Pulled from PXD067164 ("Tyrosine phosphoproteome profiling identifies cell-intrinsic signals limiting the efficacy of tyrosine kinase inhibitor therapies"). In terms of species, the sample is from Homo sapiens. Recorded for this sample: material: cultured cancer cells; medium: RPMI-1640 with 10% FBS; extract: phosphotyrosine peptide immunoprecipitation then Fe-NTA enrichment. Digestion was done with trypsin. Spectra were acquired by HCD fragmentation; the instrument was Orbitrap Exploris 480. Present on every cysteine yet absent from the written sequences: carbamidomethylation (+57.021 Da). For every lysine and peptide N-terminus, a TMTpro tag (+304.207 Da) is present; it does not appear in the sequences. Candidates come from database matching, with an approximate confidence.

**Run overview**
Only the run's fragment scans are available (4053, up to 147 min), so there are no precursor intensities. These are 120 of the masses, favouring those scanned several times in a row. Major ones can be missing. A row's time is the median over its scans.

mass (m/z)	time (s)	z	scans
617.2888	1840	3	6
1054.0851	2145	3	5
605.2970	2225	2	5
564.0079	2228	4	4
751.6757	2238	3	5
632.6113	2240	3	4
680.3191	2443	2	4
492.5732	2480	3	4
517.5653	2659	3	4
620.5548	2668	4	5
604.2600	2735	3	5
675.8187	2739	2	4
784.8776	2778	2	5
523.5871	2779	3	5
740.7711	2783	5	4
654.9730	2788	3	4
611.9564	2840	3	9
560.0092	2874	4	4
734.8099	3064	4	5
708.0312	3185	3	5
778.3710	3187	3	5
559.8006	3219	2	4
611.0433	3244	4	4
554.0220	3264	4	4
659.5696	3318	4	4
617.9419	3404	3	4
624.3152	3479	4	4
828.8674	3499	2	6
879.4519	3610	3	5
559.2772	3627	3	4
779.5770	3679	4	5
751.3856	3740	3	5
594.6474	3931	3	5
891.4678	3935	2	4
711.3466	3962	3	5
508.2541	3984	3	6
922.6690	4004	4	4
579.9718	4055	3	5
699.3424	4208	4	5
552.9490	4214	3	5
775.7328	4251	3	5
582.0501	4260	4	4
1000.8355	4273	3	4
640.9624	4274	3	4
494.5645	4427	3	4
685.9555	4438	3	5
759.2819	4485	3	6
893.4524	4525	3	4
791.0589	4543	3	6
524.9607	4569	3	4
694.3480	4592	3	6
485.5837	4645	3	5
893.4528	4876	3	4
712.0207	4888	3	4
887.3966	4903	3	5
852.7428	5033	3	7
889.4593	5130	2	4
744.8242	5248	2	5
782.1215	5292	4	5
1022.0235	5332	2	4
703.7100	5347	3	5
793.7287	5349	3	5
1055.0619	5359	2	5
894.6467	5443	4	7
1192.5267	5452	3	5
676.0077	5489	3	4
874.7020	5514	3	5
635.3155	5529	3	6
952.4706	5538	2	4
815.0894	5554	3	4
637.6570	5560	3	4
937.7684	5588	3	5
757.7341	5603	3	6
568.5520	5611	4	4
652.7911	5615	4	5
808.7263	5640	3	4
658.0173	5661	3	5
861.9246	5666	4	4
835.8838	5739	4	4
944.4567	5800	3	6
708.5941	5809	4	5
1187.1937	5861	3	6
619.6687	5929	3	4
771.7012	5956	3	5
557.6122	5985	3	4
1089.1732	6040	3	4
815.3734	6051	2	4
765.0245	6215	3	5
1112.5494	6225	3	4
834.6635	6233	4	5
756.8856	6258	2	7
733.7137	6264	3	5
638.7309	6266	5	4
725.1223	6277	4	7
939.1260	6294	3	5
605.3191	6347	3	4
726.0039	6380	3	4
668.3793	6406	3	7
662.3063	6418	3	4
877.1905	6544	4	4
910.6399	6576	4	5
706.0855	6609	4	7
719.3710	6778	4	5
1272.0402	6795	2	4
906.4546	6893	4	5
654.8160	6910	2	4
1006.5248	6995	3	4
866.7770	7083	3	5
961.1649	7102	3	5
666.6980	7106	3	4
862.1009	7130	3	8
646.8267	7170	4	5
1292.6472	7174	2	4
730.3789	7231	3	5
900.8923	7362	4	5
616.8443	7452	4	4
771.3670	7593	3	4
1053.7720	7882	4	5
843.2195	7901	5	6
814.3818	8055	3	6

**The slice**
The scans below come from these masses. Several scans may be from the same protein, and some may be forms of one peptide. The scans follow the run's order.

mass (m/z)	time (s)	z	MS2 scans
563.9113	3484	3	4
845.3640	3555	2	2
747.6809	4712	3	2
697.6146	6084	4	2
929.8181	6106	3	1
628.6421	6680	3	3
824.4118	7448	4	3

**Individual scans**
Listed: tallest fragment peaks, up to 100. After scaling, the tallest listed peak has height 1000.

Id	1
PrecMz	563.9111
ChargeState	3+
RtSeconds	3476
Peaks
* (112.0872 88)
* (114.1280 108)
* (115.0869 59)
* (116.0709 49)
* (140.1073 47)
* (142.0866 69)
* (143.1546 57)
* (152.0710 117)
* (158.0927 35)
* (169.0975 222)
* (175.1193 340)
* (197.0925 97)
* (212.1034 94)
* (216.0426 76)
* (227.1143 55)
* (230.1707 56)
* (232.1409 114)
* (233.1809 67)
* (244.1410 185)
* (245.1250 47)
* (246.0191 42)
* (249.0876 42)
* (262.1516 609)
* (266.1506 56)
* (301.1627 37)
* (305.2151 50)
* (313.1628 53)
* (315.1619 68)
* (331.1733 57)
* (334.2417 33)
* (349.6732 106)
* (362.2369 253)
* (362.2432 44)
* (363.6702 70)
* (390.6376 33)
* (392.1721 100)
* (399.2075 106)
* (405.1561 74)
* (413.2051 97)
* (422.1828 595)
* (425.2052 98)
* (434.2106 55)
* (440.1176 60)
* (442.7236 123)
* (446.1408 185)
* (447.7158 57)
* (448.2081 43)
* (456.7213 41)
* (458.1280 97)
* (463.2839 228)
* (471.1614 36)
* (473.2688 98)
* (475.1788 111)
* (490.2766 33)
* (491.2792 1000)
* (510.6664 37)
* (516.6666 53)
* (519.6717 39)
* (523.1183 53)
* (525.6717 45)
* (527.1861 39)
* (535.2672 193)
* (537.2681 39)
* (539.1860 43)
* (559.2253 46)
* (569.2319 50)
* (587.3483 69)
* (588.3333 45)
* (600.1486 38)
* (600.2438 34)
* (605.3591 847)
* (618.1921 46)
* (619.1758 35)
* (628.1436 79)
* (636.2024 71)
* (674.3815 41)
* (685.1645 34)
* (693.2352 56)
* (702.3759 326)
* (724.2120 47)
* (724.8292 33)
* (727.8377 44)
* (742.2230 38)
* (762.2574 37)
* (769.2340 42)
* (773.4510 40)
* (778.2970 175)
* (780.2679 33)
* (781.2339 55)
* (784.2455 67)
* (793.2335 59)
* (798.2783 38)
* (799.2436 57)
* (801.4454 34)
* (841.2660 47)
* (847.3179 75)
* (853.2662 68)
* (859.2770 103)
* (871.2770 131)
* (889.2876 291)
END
Sequences that fit:
- GEYLMDY(+79.97)DGSR (confidence 70%)
- GEY(+79.97)LMDYDGSR (confidence 20%)
The doubt is over which residue is modified.
From: Zinc finger translocation-associated protein (ZFTA, C9JLR9)
Peak identities, assuming the first:
| m/z | ion |
|---|---|
| 491.2792 | b2 |
| 262.1516 | y2 |
| 175.1193 | y1 |
| 362.2369 | b1 |
| 463.2839 | a2 |
| 244.1410 | y2-H2O |
| 473.2688 | b2-H2O |
| 112.0872 | imm(R-NH3) |
| 216.0426 | imm(Y(ph)) |
| 305.2151 | whole tag |
| 245.1250 | y2-NH3 |
| 301.1627 | y3-H2O |
| 158.0927 | y1-NH3 |
| 334.2417 | a1 |

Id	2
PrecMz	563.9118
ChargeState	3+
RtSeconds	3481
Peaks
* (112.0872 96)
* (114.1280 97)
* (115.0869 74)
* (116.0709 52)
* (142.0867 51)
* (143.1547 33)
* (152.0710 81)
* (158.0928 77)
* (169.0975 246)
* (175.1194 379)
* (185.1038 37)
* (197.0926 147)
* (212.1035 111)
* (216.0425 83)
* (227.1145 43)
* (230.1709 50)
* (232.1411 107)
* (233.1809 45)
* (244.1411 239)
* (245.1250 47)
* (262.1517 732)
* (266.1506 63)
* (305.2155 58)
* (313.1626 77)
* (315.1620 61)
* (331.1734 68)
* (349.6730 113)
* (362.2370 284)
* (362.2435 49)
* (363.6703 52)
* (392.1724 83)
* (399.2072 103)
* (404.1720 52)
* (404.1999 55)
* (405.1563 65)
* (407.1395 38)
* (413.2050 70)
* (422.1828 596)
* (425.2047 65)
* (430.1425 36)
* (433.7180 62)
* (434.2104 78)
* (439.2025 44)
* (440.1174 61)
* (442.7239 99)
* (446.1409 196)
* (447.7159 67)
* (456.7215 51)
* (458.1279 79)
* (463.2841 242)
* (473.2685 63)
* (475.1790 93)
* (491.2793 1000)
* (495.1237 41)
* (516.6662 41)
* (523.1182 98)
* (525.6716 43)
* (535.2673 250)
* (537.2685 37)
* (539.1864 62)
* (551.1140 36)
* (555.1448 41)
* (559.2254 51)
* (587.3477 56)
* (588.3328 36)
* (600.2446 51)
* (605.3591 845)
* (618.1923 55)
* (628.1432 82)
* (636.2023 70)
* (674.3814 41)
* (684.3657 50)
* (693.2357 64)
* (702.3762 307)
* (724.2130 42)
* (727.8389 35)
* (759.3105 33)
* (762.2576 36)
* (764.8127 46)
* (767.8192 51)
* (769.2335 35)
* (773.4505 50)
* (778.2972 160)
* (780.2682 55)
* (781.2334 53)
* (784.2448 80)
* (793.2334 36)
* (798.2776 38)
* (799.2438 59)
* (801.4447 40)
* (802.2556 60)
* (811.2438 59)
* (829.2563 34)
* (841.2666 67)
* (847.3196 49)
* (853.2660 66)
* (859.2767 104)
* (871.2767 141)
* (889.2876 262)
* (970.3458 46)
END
Sequences that fit:
- GEYLMDY(+79.97)DGSR (confidence 70%)
- GEY(+79.97)LMDYDGSR (confidence 20%)
The doubt is over which residue is modified.
From: Zinc finger translocation-associated protein (ZFTA, C9JLR9)
Peak identities, assuming the first:
| m/z | ion |
|---|---|
| 491.2793 | b2 |
| 262.1517 | y2 |
| 175.1194 | y1 |
| 362.2370 | b1 |
| 463.2841 | a2 |
| 244.1411 | y2-H2O |
| 112.0872 | imm(R-NH3) |
| 216.0425 | imm(Y(ph)) |
| 158.0928 | y1-NH3 |
| 473.2685 | b2-H2O |
| 305.2155 | whole tag |
| 245.1250 | y2-NH3 |

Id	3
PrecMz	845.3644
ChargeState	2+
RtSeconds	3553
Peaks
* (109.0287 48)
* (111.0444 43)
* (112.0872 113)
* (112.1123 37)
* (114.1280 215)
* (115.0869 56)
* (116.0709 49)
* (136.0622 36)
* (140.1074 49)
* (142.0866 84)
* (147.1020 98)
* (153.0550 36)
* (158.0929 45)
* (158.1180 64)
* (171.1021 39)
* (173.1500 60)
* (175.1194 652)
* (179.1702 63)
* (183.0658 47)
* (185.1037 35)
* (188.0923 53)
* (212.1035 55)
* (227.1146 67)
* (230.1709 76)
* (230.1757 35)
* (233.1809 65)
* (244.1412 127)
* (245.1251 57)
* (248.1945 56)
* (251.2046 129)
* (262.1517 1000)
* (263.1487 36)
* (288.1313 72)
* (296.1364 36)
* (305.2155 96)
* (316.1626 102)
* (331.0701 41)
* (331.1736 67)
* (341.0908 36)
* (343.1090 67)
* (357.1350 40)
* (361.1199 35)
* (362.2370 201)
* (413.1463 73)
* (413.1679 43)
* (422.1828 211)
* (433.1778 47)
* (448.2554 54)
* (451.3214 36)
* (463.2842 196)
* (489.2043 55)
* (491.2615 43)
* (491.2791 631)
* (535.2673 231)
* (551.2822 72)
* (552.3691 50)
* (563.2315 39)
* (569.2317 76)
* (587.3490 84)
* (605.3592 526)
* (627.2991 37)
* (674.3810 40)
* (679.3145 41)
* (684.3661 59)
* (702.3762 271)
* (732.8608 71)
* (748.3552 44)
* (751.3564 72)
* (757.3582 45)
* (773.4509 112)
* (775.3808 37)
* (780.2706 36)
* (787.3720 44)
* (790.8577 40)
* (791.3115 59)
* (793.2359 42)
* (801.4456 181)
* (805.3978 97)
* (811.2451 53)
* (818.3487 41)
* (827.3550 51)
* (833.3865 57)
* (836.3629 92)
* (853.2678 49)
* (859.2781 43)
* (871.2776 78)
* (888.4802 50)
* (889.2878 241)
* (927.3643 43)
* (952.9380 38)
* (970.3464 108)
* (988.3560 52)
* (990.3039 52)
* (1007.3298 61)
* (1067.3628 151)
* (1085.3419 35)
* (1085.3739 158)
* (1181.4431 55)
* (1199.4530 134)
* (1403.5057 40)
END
Sequences that fit:
- GEY(+79.97)LMDYDGSR (confidence 50%)
- GEYLMDY(+79.97)DGSR (confidence 35%)
The doubt is over which residue is modified.
From: Zinc finger translocation-associated protein (ZFTA, C9JLR9)
Peak identities, assuming the first:
| m/z | ion |
|---|---|
| 262.1517 | y2 |
| 175.1194 | y1 |
| 491.2791 | b2 |
| 362.2370 | b1 |
| 463.2842 | a2 |
| 1199.4530 | y9 |
| 244.1412 | y2-H2O |
| 112.0872 | imm(R-NH3) |
| 305.2155 | whole tag |
| 836.3629 | p-H2O++ |
| 245.1251 | y2-NH3 |
| 1181.4431 | y9-H2O |
| 158.0929 | y1-NH3 |
| 413.1679 | y7-H2O++ |

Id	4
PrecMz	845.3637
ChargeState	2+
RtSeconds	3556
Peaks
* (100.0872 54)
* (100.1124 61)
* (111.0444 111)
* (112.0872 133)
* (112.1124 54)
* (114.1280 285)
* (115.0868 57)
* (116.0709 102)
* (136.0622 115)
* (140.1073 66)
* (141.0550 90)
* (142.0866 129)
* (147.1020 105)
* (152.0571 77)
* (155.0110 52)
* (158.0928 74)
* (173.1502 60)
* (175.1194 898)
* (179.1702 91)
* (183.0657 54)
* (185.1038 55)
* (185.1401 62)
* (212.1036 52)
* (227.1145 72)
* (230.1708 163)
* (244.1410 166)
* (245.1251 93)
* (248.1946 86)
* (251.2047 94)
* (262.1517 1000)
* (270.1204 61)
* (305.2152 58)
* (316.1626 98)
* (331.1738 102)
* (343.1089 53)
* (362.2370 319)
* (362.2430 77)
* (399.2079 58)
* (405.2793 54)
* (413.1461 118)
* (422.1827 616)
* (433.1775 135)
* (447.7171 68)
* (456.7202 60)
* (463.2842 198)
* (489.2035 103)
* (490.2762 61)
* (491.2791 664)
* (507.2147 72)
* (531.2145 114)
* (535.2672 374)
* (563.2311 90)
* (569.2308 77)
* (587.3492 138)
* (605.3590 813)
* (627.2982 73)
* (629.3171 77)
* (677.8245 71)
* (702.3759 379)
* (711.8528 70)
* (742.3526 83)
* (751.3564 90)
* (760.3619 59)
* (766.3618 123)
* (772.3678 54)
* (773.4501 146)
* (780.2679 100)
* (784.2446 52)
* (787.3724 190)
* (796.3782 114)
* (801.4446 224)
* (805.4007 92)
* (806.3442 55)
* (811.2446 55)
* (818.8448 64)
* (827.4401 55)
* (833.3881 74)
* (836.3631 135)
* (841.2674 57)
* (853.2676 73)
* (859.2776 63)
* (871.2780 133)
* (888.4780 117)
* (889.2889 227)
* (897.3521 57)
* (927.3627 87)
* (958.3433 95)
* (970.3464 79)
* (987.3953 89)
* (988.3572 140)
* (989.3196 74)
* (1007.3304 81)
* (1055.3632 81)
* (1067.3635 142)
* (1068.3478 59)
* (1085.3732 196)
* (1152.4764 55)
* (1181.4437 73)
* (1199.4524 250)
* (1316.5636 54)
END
Sequences that fit:
- GEY(+79.97)LMDYDGSR (confidence 45%)
- GEYLMDY(+79.97)DGSR (confidence 40%)
The doubt is over which residue is modified.
From: Zinc finger translocation-associated protein (ZFTA, C9JLR9)
Peak identities, assuming the first:
| m/z | ion |
|---|---|
| 262.1517 | y2 |
| 175.1194 | y1 |
| 491.2791 | b2 |
| 362.2370 | b1 |
| 1199.4524 | y9 |
| 463.2842 | a2 |
| 244.1410 | y2-H2O |
| 836.3631 | p-H2O++ |
| 112.0872 | imm(R-NH3) |
| 796.3782 | p-H3PO4++ |
| 245.1251 | y2-NH3 |
| 158.0928 | y1-NH3 |
| 1181.4437 | y9-H2O |
| 305.2152 | whole tag |

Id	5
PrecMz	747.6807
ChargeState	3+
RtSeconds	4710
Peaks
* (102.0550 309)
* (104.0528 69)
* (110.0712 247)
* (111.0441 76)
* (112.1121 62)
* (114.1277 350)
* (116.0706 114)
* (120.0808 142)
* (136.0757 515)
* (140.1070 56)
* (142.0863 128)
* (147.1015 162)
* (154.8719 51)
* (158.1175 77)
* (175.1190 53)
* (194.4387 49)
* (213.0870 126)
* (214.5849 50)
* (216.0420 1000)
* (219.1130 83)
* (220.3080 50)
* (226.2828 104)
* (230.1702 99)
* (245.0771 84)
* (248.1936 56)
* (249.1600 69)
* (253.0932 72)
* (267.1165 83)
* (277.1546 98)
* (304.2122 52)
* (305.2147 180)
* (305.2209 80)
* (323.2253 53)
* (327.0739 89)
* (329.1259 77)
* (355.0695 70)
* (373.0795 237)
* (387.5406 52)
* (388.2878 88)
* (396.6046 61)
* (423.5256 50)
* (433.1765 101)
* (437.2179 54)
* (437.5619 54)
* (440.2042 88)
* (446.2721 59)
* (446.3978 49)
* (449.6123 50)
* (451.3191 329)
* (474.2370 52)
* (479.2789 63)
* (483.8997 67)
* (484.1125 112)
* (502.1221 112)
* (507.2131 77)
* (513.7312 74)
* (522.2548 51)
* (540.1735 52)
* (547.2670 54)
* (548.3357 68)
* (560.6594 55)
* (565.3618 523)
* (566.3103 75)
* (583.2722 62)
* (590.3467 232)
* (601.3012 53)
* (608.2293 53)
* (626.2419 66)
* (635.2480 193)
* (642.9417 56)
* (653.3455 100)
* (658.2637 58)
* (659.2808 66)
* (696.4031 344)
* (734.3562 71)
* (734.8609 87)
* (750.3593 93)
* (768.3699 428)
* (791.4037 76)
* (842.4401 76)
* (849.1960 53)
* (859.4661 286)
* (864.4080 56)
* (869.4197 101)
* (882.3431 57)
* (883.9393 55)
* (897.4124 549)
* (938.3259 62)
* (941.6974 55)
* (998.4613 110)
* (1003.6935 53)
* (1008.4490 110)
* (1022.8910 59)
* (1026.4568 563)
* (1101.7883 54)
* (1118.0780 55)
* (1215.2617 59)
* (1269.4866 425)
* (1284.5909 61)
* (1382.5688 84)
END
Sequences that fit:
- SSSSDEEY(+79.97)IYMNK (confidence 99%)
From: Actin filament-associated protein 1-like 2 (AFAP1L2, Q8N4X5)
Peak identities:
| m/z | ion |
|---|---|
| 216.0420 | imm(Y(ph)) |
| 1026.4568 | b7 |
| 897.4124 | b6 |
| 565.3618 | y2 |
| 136.0757 | imm(Y) |
| 768.3699 | b5 |
| 1269.4866 | b8 |
| 696.4031 | y3 |
| 451.3191 | y1 |
| 102.0550 | imm(E) |
| 859.4661 | y4 |
| 305.2147 | whole tag |
| 502.1221 | int(EEY(+79.97)) |
| 484.1125 | int(EEY(+79.97)-H2O) |
| 1008.4490 | b7-H2O |
| 998.4613 | a7 |
| 869.4197 | a6 |
| 653.3455 | b4 |
| 750.3593 | b5-H2O |
| 1382.5688 | b9 |
| 842.4401 | y4-NH3 |
| 566.3103 | b3 |
| 104.0528 | imm(M) |
| 548.3357 | y2-NH3 |
| 479.2789 | b2 |

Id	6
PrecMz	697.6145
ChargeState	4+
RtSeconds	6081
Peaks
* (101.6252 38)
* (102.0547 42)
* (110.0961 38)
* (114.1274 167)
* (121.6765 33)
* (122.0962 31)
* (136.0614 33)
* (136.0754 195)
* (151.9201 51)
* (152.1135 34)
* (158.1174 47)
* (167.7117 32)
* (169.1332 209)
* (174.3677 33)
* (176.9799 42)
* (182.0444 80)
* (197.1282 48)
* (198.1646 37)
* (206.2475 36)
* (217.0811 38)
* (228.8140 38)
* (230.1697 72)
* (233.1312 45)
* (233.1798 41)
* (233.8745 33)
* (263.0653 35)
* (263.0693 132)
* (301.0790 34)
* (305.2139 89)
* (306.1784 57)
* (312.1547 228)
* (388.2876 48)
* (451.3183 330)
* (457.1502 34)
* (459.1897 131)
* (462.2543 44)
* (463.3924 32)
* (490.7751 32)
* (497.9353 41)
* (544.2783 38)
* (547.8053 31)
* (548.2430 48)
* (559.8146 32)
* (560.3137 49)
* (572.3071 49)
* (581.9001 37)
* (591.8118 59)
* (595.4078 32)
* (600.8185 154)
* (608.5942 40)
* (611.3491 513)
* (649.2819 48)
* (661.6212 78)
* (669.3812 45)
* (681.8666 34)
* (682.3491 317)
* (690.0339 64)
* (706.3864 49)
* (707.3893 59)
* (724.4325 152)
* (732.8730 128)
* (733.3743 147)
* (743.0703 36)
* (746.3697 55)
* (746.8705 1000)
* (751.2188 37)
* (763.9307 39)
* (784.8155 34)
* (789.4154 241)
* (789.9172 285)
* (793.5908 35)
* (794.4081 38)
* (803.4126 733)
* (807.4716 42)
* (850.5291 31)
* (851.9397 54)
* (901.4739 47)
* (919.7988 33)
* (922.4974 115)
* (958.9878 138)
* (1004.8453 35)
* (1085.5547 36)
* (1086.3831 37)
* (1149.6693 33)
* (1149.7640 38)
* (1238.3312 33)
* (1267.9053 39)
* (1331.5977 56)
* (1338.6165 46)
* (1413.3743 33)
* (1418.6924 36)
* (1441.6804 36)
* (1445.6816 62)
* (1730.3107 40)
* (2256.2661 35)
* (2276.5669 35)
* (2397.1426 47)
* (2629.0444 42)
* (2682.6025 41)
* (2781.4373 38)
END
Sequences that fit:
- Y(+79.97)KYGYEIPVDM(+15.99)LCK (confidence 98%)
From: Proteasome subunit alpha type-6 (PSMA6, P60900)
Peak identities:
| m/z | ion |
|---|---|
| 746.8705 | b6++ |
| 803.4126 | b7++ |
| 611.3491 | y2 |
| 451.3183 | y1 |
| 682.3491 | b5++ |
| 312.1547 | int(PVD) |
| 169.1332 | int(PV-CO) |
| 136.0754 | imm(Y) |
| 600.8185 | b4++ |
| 724.4325 | y3 |
| 958.9878 | b10++ |
| 263.0693 | int(DM(+15.99)) |
| 459.1897 | int(PVDM(+15.99)) |
| 922.4974 | y5-CH4SO |
| 305.2139 | whole tag |
| 591.8118 | y7++ |
| 306.1784 | y2++ |
| 851.9397 | b8++ |
| 572.3071 | b3++ |
| 197.1282 | int(PV) |
| 548.2430 | b1 |
| 901.4739 | b9++ |
| 807.4716 | y4-CH4SO |
| 102.0547 | imm(E) |
| 794.4081 | y10++ |
| 1085.5547 | y6 |
| 490.7751 | b2++ |
| 559.8146 | y7-CH4SO++ |

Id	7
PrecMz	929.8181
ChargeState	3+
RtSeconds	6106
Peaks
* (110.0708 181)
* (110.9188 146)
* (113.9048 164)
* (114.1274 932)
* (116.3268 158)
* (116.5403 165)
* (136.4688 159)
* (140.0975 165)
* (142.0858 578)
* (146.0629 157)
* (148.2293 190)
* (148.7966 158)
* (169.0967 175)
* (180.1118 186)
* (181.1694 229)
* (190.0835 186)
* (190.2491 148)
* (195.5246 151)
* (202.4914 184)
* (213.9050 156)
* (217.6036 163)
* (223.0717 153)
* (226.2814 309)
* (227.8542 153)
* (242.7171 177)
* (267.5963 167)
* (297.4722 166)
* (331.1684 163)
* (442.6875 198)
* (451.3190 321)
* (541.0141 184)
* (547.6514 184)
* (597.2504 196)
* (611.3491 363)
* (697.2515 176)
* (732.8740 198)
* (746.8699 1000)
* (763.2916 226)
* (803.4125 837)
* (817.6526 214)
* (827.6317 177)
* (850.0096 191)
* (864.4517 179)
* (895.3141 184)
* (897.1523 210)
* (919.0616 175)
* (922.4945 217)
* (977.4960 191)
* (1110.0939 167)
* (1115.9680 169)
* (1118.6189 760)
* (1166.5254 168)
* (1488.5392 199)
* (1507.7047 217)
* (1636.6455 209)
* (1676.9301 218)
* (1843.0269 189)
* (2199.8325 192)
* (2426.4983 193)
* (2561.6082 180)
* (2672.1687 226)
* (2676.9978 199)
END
Sequences that fit:
- YKY(+79.97)GYEIPVDM(+15.99)LCK (confidence 40%)
- YKYGY(+79.97)EIPVDM(+15.99)LCK (confidence 35%)
- Y(+79.97)KYGYEIPVDM(+15.99)LCK (confidence 10%)
The doubt is over which residue is modified.
From: Proteasome subunit alpha type-6 (PSMA6, P60900)
Peak identities, assuming the first:
| m/z | ion |
|---|---|
| 746.8699 | b6++ |
| 803.4125 | b7++ |
| 1118.6189 | y7-CH4SO |
| 611.3491 | y2 |
| 451.3190 | y1 |
| 922.4945 | y5-CH4SO |
| 897.1523 | p-H3PO4+++ |

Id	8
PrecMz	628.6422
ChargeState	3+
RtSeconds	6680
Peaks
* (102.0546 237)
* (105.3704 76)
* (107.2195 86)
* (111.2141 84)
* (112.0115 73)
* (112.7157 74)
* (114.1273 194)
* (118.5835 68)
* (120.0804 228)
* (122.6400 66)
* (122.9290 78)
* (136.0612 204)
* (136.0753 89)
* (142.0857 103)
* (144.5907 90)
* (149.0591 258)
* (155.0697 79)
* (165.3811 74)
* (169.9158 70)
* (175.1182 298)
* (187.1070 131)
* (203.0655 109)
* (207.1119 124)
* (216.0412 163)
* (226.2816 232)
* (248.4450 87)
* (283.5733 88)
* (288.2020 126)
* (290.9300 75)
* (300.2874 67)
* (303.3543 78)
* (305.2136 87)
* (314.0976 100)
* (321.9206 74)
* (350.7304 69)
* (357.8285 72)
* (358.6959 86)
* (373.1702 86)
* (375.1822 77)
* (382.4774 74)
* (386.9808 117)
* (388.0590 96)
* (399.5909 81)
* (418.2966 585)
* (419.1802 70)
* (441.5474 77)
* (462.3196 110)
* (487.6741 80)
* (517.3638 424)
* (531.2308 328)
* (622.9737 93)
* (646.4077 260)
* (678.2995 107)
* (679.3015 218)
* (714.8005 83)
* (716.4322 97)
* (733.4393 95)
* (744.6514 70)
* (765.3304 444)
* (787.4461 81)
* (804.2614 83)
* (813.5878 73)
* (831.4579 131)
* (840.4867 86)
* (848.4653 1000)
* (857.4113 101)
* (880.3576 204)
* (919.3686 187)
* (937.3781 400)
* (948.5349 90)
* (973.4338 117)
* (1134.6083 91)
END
Sequences that fit:
- IVESDVGDSFY(+79.97)IR (confidence 99%)
From: Tight junction protein 1 (TJP1, Q07157)
Peak identities:
| m/z | ion |
|---|---|
| 848.4653 | b5 |
| 418.2966 | b1 |
| 765.3304 | y5 |
| 517.3638 | b2 |
| 937.3781 | y7 |
| 531.2308 | y3 |
| 175.1182 | y1 |
| 646.4077 | b3 |
| 102.0546 | imm(E) |
| 120.0804 | imm(F) |
| 880.3576 | y6 |
| 919.3686 | y7-H2O |
| 216.0412 | imm(Y(ph)) |
| 288.2020 | y2 |
| 203.0655 | int(SD) |
| 678.2995 | y4 |
| 733.4393 | b4 |
| 136.0753 | imm(Y) |
| 305.2136 | whole tag |

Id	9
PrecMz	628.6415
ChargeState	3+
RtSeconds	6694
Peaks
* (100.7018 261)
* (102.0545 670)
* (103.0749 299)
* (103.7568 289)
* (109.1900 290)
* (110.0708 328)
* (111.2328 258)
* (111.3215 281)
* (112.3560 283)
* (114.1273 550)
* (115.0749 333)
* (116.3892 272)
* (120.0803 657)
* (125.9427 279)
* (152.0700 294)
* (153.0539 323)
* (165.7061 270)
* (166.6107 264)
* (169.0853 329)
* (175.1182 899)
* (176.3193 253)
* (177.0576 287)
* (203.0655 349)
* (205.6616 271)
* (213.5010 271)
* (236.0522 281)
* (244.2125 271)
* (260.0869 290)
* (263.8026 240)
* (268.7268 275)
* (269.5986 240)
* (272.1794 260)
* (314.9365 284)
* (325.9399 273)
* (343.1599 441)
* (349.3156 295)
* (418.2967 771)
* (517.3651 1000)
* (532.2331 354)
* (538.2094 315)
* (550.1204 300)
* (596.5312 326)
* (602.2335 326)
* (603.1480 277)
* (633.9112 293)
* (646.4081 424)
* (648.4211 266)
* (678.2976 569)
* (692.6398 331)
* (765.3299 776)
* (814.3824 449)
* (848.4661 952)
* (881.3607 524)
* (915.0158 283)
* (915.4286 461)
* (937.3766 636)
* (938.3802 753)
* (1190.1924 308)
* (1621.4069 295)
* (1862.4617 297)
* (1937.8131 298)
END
Same precursor as scan 8 and at about the same time. The peaks in common include scan 8's b1, b2, b3, b5, y1, y4, y5 and y7.
Sequences that fit:
- IVESDVGDSFY(+79.97)IR (confidence 99%)
From: Tight junction protein 1 (TJP1, Q07157)
Peak identities:
| m/z | ion |
|---|---|
| 517.3651 | b2 |
| 848.4661 | b5 |
| 175.1182 | y1 |
| 765.3299 | y5 |
| 418.2967 | b1 |
| 938.3802 | y7 13C |
| 102.0545 | imm(E) |
| 120.0803 | imm(F) |
| 937.3766 | y7 |
| 678.2976 | y4 |
| 646.4081 | b3 |
| 260.0869 | int(GDS) |

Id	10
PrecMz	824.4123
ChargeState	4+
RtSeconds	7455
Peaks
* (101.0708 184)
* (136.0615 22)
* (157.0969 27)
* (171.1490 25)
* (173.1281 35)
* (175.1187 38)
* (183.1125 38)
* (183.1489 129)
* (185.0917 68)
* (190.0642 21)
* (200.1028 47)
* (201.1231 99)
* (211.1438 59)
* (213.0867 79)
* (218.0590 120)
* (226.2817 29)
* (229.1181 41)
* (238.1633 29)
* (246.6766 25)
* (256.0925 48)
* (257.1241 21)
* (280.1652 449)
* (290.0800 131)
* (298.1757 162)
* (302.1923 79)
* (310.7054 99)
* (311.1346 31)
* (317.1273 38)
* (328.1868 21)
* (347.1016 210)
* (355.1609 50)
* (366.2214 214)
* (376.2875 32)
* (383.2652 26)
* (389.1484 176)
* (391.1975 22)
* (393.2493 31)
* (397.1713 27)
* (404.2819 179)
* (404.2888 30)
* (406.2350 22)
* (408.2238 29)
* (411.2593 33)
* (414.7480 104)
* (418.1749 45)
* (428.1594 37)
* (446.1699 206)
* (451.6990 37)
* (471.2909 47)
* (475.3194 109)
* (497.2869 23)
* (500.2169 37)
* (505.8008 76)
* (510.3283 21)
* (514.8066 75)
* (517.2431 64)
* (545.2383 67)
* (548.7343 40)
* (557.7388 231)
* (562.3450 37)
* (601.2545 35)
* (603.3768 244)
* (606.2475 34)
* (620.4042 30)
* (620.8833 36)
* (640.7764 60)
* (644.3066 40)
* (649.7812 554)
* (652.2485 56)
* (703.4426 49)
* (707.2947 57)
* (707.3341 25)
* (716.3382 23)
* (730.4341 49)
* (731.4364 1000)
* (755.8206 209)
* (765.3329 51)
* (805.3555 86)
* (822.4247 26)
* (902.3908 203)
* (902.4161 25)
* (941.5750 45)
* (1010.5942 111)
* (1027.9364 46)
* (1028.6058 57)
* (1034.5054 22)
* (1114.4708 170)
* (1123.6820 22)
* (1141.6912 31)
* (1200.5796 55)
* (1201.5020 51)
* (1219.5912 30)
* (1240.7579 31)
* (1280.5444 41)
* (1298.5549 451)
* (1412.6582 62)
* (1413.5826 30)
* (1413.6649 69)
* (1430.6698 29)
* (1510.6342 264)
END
Sequences that fit:
- VAQQPLSLVGCEVVPDPSPDHLY(+79.97)SFR (confidence 99%)
From: Actin filament-associated protein 1-like 2 (AFAP1L2, Q8N4X5)
Peak identities:
| m/z | ion |
|---|---|
| 731.4364 | b4 |
| 649.7812 | y10++ |
| 1298.5549 | y10 |
| 280.1652 | int(PLS-H2O) |
| 1510.6342 | y12 |
| 603.3768 | b3 |
| 557.7388 | y8++ |
| 347.1016 | int(GCE) |
| 755.8206 | y12++ |
| 446.1699 | int(VGCE) |
| 902.3908 | y6 |
| 101.0708 | imm(Q) |
| 404.2819 | b1 |
| 389.1484 | int(CEV) |
| 1114.4708 | y8 |
| 298.1757 | int(PLS) |
| 290.0800 | int(CE) |
| 183.1489 | int(PL-CO) |
| 218.0590 | int(GC) |
| 1010.5942 | b7-H2O |
| 475.3194 | b2 |
| 201.1231 | int(LS) |
| 805.3555 | y13++ |
| 213.0867 | int(PD) |
| 185.0917 | int(PS) |
| 640.7764 | y10-H2O++ |
| 211.1438 | int(PL) |
| 707.2947 | y11++ |
| 1028.6058 | b7 |
| 652.2485 | y4 |
| 765.3329 | y5 |
| 1201.5020 | y9 |
| 703.4426 | a4 |
| 200.1028 | int(AQ) |
| 1027.9364 | y17++ |
| 941.5750 | b6 |
| 1280.5444 | y10-H2O |
| 229.1181 | int(EV) |
| 548.7343 | y8-H2O++ |
| 317.1273 | int(VGC) |
| 183.1125 | int(LS-H2O) |
| 175.1187 | y1 |
| 451.6990 | y6++ |
| 173.1281 | int(LS-CO) |
| 601.2545 | y9++ |
| 411.2593 | int(PLSL) |
| 376.2875 | a1 |
| 1240.7579 | b9 |
| 1141.6912 | b8 |
| 1413.5826 | y11 |
| 157.0969 | int(VG) |
| 397.1713 | int(PDPS) |
| 1123.6820 | b8-H2O |
| 190.0642 | int(GC-CO) |
| 328.1868 | int(EVV) |
| 510.3283 | int(PLSLV) |
| 257.1241 | int(QQ) |

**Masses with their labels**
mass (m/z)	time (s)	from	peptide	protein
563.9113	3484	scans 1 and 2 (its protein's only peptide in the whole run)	GEYLMDY(+79.97)DGSR (site uncertain)	ZFTA (rests on one peptide)
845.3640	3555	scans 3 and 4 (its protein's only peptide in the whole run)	GEY(+79.97)LMDYDGSR (site uncertain)	ZFTA (rests on one peptide)
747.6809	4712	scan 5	SSSSDEEY(+79.97)IYMNK	AFAP1L2
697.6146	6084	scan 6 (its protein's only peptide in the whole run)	Y(+79.97)KYGYEIPVDM(+15.99)LCK	PSMA6 (rests on one peptide)
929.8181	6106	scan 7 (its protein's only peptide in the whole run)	YKY(+79.97)GYEIPVDM(+15.99)LCK (site uncertain)	PSMA6 (rests on one peptide)
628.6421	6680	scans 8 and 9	IVESDVGDSFY(+79.97)IR	TJP1
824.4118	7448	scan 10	VAQQPLSLVGCEVVPDPSPDHLY(+79.97)SFR	AFAP1L2

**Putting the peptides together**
- Scans 5 and 10: 2 peptides of Actin filament-associated protein 1-like 2 (AFAP1L2, Q8N4X5). These scans cover residues 47-59 and 391-416 of its 818 residues.